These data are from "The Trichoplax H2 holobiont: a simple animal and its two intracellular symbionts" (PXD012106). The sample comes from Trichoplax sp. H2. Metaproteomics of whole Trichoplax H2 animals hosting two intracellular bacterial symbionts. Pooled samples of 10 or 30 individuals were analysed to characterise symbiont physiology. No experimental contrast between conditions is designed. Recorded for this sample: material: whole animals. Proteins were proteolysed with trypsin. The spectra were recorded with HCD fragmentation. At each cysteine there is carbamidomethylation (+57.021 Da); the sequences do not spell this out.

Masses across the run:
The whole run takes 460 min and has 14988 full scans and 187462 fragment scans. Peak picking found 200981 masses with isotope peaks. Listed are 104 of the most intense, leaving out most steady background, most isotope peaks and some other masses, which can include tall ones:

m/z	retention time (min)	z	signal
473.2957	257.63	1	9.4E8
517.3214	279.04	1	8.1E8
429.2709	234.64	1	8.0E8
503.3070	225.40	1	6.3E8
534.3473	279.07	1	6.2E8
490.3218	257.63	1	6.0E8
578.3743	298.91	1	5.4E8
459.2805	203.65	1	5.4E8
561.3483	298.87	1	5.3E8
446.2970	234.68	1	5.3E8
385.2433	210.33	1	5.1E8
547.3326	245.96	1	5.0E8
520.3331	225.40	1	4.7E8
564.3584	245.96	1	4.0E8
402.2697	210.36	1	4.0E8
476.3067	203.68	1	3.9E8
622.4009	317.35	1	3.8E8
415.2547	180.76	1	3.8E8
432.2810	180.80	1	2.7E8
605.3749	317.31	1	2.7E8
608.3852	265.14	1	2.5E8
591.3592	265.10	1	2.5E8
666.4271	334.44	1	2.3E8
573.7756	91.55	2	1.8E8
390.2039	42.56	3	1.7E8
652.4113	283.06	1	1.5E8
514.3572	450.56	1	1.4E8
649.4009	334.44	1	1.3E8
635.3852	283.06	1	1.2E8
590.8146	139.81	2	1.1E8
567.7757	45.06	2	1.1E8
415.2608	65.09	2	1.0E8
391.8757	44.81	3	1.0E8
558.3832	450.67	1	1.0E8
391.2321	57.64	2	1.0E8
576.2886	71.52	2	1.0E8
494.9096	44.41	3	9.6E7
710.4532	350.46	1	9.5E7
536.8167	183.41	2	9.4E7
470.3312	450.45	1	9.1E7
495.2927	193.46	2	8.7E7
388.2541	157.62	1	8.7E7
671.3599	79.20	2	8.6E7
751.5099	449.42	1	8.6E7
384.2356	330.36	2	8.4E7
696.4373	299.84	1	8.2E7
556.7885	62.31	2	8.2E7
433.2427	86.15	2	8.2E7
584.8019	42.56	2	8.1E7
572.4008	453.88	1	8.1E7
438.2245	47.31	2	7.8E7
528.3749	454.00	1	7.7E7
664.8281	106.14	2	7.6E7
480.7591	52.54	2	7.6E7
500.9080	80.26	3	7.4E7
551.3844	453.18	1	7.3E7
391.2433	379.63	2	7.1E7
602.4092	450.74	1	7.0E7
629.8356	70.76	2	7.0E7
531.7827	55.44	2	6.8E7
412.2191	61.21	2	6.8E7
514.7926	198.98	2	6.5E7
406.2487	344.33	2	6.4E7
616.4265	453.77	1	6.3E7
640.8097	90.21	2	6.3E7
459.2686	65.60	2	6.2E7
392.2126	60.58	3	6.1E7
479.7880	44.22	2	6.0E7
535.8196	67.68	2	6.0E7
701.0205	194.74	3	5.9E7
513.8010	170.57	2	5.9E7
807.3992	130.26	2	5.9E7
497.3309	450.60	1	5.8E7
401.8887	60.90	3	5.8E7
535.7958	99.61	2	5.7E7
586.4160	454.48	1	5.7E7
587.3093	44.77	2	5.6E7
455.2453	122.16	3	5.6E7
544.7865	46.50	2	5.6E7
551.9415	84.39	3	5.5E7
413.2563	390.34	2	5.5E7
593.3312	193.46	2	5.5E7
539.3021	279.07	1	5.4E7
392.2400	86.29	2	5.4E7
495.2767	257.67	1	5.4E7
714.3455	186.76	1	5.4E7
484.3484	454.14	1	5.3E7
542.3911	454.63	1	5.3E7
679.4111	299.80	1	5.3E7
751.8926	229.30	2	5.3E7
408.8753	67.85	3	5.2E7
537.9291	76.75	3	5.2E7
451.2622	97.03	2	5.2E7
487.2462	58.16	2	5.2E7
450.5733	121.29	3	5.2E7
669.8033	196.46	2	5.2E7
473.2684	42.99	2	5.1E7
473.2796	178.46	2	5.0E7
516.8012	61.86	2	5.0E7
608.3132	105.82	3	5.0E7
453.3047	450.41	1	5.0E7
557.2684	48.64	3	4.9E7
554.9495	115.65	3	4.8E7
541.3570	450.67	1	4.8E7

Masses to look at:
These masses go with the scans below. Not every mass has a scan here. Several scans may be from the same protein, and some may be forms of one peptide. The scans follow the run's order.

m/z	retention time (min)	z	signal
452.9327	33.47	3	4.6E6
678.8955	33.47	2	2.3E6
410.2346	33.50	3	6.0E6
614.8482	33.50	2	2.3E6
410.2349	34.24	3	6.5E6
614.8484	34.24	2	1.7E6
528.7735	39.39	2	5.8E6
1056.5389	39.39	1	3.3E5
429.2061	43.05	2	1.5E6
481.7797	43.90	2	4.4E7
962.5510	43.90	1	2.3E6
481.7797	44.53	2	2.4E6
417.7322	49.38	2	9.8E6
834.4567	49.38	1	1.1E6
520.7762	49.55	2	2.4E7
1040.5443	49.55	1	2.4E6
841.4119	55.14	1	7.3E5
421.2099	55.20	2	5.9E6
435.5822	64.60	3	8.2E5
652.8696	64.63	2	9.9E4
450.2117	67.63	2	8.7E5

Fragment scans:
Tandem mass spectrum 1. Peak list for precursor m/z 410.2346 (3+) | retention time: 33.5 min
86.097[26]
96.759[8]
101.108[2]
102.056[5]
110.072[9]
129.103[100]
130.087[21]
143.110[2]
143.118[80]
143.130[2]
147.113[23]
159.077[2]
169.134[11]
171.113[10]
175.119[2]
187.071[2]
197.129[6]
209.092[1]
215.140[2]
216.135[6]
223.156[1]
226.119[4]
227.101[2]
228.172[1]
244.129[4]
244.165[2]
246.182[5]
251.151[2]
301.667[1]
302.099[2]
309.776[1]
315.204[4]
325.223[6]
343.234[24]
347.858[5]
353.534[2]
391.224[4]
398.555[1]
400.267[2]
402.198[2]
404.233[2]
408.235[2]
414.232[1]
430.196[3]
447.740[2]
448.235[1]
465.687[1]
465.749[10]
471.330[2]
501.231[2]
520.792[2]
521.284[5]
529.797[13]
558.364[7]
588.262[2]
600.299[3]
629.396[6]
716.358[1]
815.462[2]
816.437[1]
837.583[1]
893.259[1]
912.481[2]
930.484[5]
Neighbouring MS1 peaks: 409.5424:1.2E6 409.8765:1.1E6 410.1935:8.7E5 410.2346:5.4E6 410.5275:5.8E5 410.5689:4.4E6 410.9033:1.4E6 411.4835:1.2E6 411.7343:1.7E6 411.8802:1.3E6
Sequences that fit: {"GIKDGEASKPVK": 0.99}
Marked peaks: 129.103 (y1-H2O), 143.118 (a2), 86.097 (imm(L/I)), 343.234 (y3), 147.113 (y1), 130.087 (y1-NH3), 529.797 (y10^2), 169.134 (int PV-CO), 465.749 (y9^2), 171.113 (b2), 558.364 (y5), 325.223 (y3-H2O), 216.135 (int SK), 197.129 (int PV), 629.396 (y6), 102.056 (imm(E)), 521.284 (y10-NH3^2), 930.484 (y9), 246.182 (y2), 244.129 (int KD), 315.204 (y6^2), 430.196 (int KDGE), 600.299 (b6), 302.099 (int DGE), 404.233 (precursor-H2O^3), 815.462 (y8), 912.481 (y9-H2O), 353.534 (y10^3), 101.108 (imm(K)), 159.077 (int AS), 520.792 (y10-H2O^2), 471.330 (y4), 408.235 (y8^2), 187.071 (int GE), 414.232 (b4), 228.172 (y2-H2O)

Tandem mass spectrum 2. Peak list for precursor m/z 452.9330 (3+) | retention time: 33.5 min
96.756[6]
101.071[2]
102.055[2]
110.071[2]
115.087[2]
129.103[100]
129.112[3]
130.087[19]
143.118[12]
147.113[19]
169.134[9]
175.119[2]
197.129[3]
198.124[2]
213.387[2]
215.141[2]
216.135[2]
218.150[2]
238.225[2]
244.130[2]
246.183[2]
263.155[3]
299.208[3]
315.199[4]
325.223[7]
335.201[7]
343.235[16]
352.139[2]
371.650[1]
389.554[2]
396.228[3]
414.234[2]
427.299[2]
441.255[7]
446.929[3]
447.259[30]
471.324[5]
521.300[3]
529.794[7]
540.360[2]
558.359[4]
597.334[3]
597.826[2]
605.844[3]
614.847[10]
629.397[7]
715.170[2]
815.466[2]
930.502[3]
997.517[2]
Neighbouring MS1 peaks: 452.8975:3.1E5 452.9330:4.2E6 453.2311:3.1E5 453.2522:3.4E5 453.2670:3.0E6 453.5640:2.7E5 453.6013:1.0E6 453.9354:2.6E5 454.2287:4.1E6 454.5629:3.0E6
Against scan 1, the neutral mass is about 128.10 Da heavier. The peaks in common include scan 1's y3, y4, y5, y6, y6^2, y8, y9 and y10^2. Moved by the same mass: that scan's b2 to 299.208 (b3 here).
Sequences that fit: {"KGIKDGEASKPVK": 0.99}
Marked peaks: 129.103 (y1-H2O), 447.259 (precursor-NH3^3), 130.087 (y1-NH3), 147.113 (y1), 343.235 (y3), 614.847 (y12^2), 169.134 (int PV-CO), 325.223 (y3-H2O), 529.794 (y10^2), 629.397 (y6), 471.324 (y4), 315.199 (y6^2), 558.359 (y5), 446.929 (precursor-H2O^3), 299.208 (b3), 930.502 (y9), 197.129 (int PV), 597.334 (b12-NH3^2), 263.155 (b5-NH3^2), 605.844 (b12^2), 216.135 (int SK), 246.183 (y2), 102.055 (imm(E)), 414.234 (int GIKD), 815.466 (y8), 198.124 (int SK-H2O), 244.130 (int KD), 997.517 (b10-NH3), 427.299 (b4), 540.360 (y5-H2O)

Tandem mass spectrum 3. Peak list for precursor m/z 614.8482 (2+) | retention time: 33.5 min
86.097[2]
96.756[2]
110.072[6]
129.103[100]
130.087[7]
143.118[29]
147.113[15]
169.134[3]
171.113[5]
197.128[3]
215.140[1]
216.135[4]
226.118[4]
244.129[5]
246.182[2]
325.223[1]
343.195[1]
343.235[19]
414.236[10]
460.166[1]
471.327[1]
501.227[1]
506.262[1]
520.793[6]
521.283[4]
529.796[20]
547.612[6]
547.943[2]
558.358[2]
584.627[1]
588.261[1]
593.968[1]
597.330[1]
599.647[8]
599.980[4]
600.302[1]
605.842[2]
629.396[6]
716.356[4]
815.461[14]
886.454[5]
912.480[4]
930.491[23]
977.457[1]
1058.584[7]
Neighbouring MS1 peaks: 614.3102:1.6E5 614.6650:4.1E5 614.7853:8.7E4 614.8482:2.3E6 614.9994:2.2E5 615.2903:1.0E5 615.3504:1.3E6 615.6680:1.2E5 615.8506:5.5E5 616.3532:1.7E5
The same neutral mass as scan 1, at another charge and at about the same time. The peaks in common include that scan's y2, y3, y4, y5, y6, y8, y9 and y10^2.
Sequences that fit: {"GIKDGEASKPVK": 0.99}
Marked peaks: 129.103 (y1-H2O), 143.118 (a2), 930.491 (y9), 529.796 (y10^2), 343.235 (y3), 147.113 (y1), 815.461 (y8), 414.236 (b4), 1058.584 (y10), 130.087 (y1-NH3), 629.396 (y6), 520.793 (y10-H2O^2), 171.113 (b2), 886.454 (b9), 244.129 (int KD), 521.283 (y10-NH3^2), 912.480 (y9-H2O), 216.135 (int SK), 197.128 (int PV), 169.134 (int PV-CO), 86.097 (imm(L/I)), 246.182 (y2), 605.842 (precursor-H2O^2), 558.358 (y5), 325.223 (y3-H2O), 471.327 (y4), 600.302 (b6)

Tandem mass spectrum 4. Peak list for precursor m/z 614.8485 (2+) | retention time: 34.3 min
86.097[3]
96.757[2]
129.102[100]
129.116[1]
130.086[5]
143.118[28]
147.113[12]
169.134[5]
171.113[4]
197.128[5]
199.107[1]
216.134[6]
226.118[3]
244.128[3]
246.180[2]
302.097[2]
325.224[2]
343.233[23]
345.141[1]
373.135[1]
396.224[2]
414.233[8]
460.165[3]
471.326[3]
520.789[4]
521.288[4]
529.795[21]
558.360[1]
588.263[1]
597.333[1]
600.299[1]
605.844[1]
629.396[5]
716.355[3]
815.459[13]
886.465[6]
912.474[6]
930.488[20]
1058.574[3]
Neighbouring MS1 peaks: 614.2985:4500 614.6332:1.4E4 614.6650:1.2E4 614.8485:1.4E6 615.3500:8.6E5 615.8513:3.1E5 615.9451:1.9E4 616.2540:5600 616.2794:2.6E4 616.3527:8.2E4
Same neutral mass as scan 1, in a different charge state. Shared peaks include scan 1's y2, y3, y4, y5, y6, y8, y9 and y10^2.
Sequences that fit: {"GIKDGEASKPVK": 0.99}
Marked peaks: 129.102 (y1-H2O), 143.118 (a2), 343.233 (y3), 529.795 (y10^2), 930.488 (y9), 815.459 (y8), 147.113 (y1), 414.233 (b4), 216.134 (int SK), 912.474 (y9-H2O), 886.465 (b9), 629.396 (y6), 130.086 (y1-NH3), 197.128 (int PV), 169.134 (int PV-CO), 521.288 (y10-NH3^2), 171.113 (b2), 520.789 (y10-H2O^2), 1058.574 (y10), 86.097 (imm(L/I)), 471.326 (y4), 244.128 (int KD), 246.180 (y2), 396.224 (b4-H2O), 325.224 (y3-H2O), 302.097 (int DGE), 600.299 (b6), 345.141 (int GEAS), 373.135 (int DGEA), 558.360 (y5), 605.844 (precursor-H2O^2)

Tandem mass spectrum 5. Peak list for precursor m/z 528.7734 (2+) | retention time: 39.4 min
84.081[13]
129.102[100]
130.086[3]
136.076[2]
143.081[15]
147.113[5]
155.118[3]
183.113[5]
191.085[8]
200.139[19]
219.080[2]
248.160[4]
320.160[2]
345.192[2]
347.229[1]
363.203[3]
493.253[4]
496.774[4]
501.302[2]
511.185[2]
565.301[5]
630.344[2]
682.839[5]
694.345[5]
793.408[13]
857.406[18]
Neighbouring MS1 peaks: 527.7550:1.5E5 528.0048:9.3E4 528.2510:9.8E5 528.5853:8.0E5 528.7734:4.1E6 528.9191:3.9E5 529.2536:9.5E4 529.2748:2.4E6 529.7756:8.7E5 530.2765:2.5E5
Sequences that fit: {"AKYEAM[+15.9949]VTK": 0.99}
Marked peaks: 129.102 (y1-H2O), 200.139 (b2), 857.406 (y7), 793.408 (y7-CH4SO), 84.081 (imm(K-NH3)), 694.345 (y6), 565.301 (y5), 147.113 (y1), 183.113 (b2-NH3), 493.253 (y8^2), 248.160 (y2), 496.774 (precursor-CH4SO^2), 363.203 (b3), 130.086 (y1-NH3), 630.344 (y6-CH4SO), 501.302 (y5-CH4SO), 345.192 (b3-H2O), 136.076 (imm(Y)), 511.185 (int YEAM[+15.9949]), 347.229 (y3)

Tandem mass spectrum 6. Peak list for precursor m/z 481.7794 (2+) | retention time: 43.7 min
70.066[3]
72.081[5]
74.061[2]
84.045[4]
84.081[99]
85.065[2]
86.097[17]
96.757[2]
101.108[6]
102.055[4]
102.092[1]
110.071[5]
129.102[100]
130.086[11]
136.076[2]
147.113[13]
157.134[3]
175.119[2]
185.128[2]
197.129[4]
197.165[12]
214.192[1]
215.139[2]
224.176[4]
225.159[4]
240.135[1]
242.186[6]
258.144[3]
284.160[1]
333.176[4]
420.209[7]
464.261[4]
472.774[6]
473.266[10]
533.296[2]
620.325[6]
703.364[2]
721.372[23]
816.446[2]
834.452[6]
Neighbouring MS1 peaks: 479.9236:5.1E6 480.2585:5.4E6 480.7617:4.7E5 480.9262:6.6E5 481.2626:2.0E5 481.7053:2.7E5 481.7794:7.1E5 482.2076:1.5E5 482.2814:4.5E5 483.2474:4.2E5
Sequences that fit: {"KLTSLSGEK": 0.99}
Marked peaks: 129.102 (y1-H2O), 84.081 (imm(K-NH3)), 721.372 (y7), 86.097 (imm(L/I)), 147.113 (y1), 130.086 (y1-NH3), 473.266 (precursor-NH3^2), 420.209 (y4), 834.452 (y8), 242.186 (b2), 101.108 (a1), 620.325 (y6), 472.774 (precursor-H2O^2), 225.159 (b2-NH3), 102.055 (imm(E)), 84.045 (imm(E-H2O)), 224.176 (b2-H2O), 333.176 (y3), 258.144 (y2-H2O), 533.296 (y5), 703.364 (y7-H2O), 74.061 (imm(T)), 816.446 (b8), 214.192 (a2)

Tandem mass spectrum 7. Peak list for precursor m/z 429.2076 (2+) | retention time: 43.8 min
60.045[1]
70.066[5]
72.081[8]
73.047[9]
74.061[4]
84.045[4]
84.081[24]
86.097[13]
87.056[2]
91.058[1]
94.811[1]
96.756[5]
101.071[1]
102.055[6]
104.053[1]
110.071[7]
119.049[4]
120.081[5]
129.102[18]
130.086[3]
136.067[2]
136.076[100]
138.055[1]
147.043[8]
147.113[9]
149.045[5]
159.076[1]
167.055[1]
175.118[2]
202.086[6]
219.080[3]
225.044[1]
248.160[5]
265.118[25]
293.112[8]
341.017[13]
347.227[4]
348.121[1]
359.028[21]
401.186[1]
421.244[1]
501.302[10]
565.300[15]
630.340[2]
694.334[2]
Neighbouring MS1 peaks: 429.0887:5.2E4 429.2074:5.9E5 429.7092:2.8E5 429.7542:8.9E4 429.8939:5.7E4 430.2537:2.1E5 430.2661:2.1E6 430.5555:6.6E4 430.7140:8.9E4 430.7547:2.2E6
Compared with scan 5, the neutral mass is about 199.13 Da lighter. Recurring here: scan 5's y1, y2, y3, y5 and y6.
Sequences that fit: {"YEAM[+15.9949]VTK": 0.99}
Marked peaks: 136.076 (imm(Y)), 265.118 (a2), 84.081 (imm(K-NH3)), 129.102 (y1-H2O), 565.300 (y5), 501.302 (y5-CH4SO), 147.113 (y1), 293.112 (b2), 72.081 (imm(V)), 102.055 (imm(E)), 248.160 (y2), 84.045 (imm(E-H2O)), 74.061 (imm(T)), 347.227 (y3), 219.080 (int AM[+15.9949]), 130.086 (y1-NH3), 694.334 (y6), 630.340 (y6-CH4SO), 348.121 (int EAM[+15.9949]), 104.053 (imm(M))

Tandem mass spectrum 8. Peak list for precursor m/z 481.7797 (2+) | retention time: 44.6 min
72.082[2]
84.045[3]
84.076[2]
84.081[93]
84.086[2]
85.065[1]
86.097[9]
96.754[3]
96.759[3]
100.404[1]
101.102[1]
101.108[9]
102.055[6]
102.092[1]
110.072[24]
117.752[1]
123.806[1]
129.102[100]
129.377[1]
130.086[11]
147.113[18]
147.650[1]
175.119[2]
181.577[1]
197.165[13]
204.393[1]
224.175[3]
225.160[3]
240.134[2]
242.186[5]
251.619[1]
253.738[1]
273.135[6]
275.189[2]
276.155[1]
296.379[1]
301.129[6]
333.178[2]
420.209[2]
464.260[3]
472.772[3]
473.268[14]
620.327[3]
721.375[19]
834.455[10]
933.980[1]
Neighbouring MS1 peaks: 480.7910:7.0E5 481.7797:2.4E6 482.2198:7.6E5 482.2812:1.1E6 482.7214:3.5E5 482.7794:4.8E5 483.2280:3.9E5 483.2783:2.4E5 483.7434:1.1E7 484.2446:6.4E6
Same precursor as scan 6. The peaks in common include that scan's b2, y1, y3, y4, y6, y7 and y8.
Sequences that fit: {"KLTSLSGEK": 0.99}
Marked peaks: 129.102 (y1-H2O), 84.081 (imm(K-NH3)), 721.375 (y7), 147.113 (y1), 473.268 (precursor-NH3^2), 130.086 (y1-NH3), 834.455 (y8), 86.097 (imm(L/I)), 101.108 (a1), 102.055 (imm(E)), 242.186 (b2), 472.772 (precursor-H2O^2), 84.045 (imm(E-H2O)), 620.327 (y6), 224.175 (b2-H2O), 225.160 (b2-NH3), 420.209 (y4), 333.178 (y3), 276.155 (y2)

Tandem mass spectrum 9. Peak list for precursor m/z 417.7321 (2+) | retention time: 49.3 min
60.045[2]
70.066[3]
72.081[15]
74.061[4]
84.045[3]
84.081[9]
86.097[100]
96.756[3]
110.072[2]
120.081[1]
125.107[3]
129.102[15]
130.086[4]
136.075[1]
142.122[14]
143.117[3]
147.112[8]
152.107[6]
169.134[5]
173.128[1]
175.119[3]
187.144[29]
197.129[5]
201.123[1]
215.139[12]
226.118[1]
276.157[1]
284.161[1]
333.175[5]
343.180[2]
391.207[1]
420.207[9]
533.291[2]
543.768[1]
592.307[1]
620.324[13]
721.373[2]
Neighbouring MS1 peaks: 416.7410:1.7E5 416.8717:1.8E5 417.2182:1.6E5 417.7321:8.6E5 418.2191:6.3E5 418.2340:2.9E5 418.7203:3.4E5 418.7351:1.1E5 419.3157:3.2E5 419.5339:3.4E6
Against scan 6, the neutral mass is about 128.09 Da lighter. Shared peaks include scan 6's y1, y3, y4, y5, y6 and y7.
Sequences that fit: {"LTSLSGEK": 0.99}
Marked peaks: 86.097 (imm(L/I)), 187.144 (a2), 129.102 (y1-H2O), 620.324 (y6), 215.139 (b2), 420.207 (y4), 84.081 (imm(K-NH3)), 147.112 (y1), 333.175 (y3), 197.129 (b2-H2O), 74.061 (imm(T)), 130.086 (y1-NH3), 84.045 (imm(E-H2O)), 60.045 (imm(S)), 533.291 (y5), 721.373 (y7), 284.161 (b3-H2O), 173.128 (int SL-CO), 201.123 (int SL), 276.157 (y2)

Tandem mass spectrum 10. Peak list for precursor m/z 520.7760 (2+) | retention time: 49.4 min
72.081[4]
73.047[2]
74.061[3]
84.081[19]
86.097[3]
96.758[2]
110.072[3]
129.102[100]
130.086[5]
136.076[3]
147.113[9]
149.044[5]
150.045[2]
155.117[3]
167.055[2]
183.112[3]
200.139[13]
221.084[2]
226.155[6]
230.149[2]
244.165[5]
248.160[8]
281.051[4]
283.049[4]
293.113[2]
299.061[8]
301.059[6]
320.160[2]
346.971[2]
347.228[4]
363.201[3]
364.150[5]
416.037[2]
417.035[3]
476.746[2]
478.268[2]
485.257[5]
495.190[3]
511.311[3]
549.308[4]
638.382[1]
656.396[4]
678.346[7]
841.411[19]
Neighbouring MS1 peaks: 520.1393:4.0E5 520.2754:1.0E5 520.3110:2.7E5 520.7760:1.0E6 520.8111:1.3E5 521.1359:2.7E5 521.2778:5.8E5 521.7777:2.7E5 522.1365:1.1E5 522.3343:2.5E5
Against scan 5, this peptide measures about 15.99 Da lighter. Recurring here: scan 5's b2, b3, y1, y2 and y3. Moved by the same mass, divided by the ion's charge: scan 5's y5 to 549.308, y6 to 678.346, y7 to 841.411, y8^2 to 485.257.
Sequences that fit: {"AKYEAMVTK": 0.99}
Marked peaks: 129.102 (y1-H2O), 841.411 (y7), 84.081 (imm(K-NH3)), 200.139 (b2), 147.113 (y1), 248.160 (y2), 678.346 (y6), 364.150 (int YEA), 485.257 (y8^2), 130.086 (y1-NH3), 549.308 (y5), 347.228 (y3), 72.081 (imm(V)), 183.112 (b2-NH3), 136.076 (imm(Y)), 495.190 (int YEAM), 74.061 (imm(T)), 363.201 (b3), 230.149 (y2-H2O), 476.746 (y8-NH3^2), 478.268 (y4)

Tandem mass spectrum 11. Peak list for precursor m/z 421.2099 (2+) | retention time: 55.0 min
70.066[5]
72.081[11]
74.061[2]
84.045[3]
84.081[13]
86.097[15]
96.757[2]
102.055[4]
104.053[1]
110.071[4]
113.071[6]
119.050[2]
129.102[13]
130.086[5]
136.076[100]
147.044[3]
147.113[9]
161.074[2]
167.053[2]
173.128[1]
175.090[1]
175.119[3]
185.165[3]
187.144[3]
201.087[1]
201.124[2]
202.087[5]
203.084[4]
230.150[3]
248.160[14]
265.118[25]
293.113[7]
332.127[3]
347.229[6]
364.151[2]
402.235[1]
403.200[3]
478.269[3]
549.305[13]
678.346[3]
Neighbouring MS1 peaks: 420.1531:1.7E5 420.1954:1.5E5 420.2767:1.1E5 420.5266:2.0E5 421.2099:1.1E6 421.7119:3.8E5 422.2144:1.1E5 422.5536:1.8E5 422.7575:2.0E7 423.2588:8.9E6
Against scan 7, this peptide measures about 16.00 Da lighter. Shared peaks include scan 7's b2, y1, y2 and y3. Moved by the same mass: that scan's y5 to 549.305, y6 to 678.346.
Sequences that fit: {"YEAMVTK": 0.99}
Marked peaks: 136.076 (imm(Y)), 265.118 (a2), 248.160 (y2), 84.081 (imm(K-NH3)), 549.305 (y5), 129.102 (y1-H2O), 72.081 (imm(V)), 147.113 (y1), 293.113 (b2), 347.229 (y3), 130.086 (y1-NH3), 203.084 (int AM), 102.055 (imm(E)), 478.269 (y4), 84.045 (imm(E-H2O)), 230.150 (y2-H2O), 678.346 (y6), 403.200 (int AMVT), 332.127 (int EAM), 201.124 (int VT), 364.151 (b3), 74.061 (imm(T)), 104.053 (imm(M)), 201.087 (int EA), 175.090 (int AM-CO), 173.128 (int VT-CO)

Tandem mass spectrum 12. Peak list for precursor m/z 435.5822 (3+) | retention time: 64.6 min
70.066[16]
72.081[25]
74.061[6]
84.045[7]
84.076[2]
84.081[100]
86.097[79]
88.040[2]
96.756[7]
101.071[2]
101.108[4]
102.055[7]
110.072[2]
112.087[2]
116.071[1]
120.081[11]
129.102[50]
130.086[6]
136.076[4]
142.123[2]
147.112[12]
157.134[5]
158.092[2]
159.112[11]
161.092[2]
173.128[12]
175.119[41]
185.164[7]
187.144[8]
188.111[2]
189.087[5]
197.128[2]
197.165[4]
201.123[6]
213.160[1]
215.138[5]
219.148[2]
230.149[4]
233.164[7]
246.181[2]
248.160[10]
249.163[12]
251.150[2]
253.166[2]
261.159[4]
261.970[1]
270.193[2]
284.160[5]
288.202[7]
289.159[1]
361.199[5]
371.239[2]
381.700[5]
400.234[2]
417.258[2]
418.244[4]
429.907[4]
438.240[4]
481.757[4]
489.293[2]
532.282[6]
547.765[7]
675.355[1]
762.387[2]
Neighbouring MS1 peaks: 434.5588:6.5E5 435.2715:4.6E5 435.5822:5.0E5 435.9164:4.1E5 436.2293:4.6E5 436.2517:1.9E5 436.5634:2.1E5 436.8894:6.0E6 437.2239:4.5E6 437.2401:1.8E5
Relative to scan 8, the neutral mass is about 342.18 Da heavier. Moved by the same mass: scan 8's y1 to 489.293 (y3 here), y3 to 675.355 (y5 here), y4 to 762.387 (y6 here).
Sequences that fit: {"KLTSLSGEKWR": 0.99}
Marked peaks: 84.081 (imm(K-NH3)), 86.097 (imm(L/I)), 175.119 (y1), 84.045 (imm(E-H2O)), 102.055 (imm(E)), 532.282 (y9^2), 74.061 (imm(T)), 381.700 (y6^2), 361.199 (y2), 101.108 (a1), 438.240 (y7^2), 481.757 (y8^2), 429.907 (precursor-NH3^3), 158.092 (y1-NH3), 112.087 (imm(R-NH3)), 489.293 (y3), 762.387 (y6), 675.355 (y5)

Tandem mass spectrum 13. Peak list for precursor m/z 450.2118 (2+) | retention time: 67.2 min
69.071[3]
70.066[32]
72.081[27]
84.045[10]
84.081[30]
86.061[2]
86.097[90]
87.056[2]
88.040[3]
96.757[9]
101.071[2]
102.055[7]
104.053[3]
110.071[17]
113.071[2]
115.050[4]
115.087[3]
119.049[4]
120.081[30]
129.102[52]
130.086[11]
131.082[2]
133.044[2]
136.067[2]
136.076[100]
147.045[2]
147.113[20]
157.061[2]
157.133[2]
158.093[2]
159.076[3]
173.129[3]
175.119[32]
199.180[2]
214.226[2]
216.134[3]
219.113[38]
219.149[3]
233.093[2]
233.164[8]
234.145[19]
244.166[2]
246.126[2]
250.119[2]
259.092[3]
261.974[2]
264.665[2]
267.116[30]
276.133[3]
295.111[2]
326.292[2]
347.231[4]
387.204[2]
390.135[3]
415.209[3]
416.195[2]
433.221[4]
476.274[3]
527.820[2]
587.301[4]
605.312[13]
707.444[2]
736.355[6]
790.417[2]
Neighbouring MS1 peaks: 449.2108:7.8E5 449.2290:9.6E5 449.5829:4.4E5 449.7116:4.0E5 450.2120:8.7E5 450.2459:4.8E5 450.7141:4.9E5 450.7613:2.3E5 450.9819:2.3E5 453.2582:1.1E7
Sequences that fit: {"YMEEISK": 0.99}
Marked peaks: 136.076 (imm(Y)), 86.097 (imm(L/I)), 129.102 (y1-H2O), 267.116 (a2), 84.081 (imm(K-NH3)), 147.113 (y1), 234.145 (y2), 605.312 (y5), 130.086 (y1-NH3), 84.045 (imm(E-H2O)), 102.055 (imm(E)), 736.355 (y6), 347.231 (y3), 587.301 (y5-H2O), 390.135 (int MEE), 476.274 (y4), 216.134 (y2-H2O), 104.053 (imm(M)), 259.092 (int EE), 295.111 (b2)

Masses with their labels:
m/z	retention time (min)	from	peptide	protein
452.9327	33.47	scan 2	KGIKDGEASKPVK	HMG box domain-containing protein (B3RY09)
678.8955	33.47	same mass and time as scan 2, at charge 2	KGIKDGEASKPVK	HMG box domain-containing protein (B3RY09)
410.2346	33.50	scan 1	GIKDGEASKPVK	HMG box domain-containing protein (B3RY09)
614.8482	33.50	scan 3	GIKDGEASKPVK	HMG box domain-containing protein (B3RY09)
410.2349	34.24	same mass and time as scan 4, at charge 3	GIKDGEASKPVK	HMG box domain-containing protein (B3RY09)
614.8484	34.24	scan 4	GIKDGEASKPVK	HMG box domain-containing protein (B3RY09)
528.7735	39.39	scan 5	AKYEAM[+15.9949]VTK	HMG box domain-containing protein (B3RY09)
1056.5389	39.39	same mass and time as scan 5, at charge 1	AKYEAM[+15.9949]VTK	HMG box domain-containing protein (B3RY09)
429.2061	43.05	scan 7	YEAM[+15.9949]VTK	HMG box domain-containing protein (B3RY09)
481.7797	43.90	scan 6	KLTSLSGEK	HMG box domain-containing protein (B3RY09)
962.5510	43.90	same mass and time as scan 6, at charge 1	KLTSLSGEK	HMG box domain-containing protein (B3RY09)
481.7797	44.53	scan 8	KLTSLSGEK	HMG box domain-containing protein (B3RY09)
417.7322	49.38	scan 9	LTSLSGEK	HMG box domain-containing protein (B3RY09)
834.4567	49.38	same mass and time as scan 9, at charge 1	LTSLSGEK	HMG box domain-containing protein (B3RY09)
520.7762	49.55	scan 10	AKYEAMVTK	HMG box domain-containing protein (B3RY09)
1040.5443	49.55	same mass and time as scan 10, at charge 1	AKYEAMVTK	HMG box domain-containing protein (B3RY09)
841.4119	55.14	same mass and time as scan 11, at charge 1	YEAMVTK	HMG box domain-containing protein (B3RY09)
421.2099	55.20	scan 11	YEAMVTK	HMG box domain-containing protein (B3RY09)
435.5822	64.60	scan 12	KLTSLSGEKWR	HMG box domain-containing protein (B3RY09)
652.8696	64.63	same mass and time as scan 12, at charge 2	KLTSLSGEKWR	HMG box domain-containing protein (B3RY09)
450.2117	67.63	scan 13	YMEEISK	HMG box domain-containing protein (B3RY09)

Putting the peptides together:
- Scans 1, 2, 3, 4, 5, 6, 7, 8, 9, 10, 11, 12 and 13: 8 peptides of HMG box domain-containing protein (TRIADDRAFT_56397, B3RY09, Trichoplax adhaerens). These scans cover residues 123-129, 167-177, 185-193 and 209-221 of its 253 residues.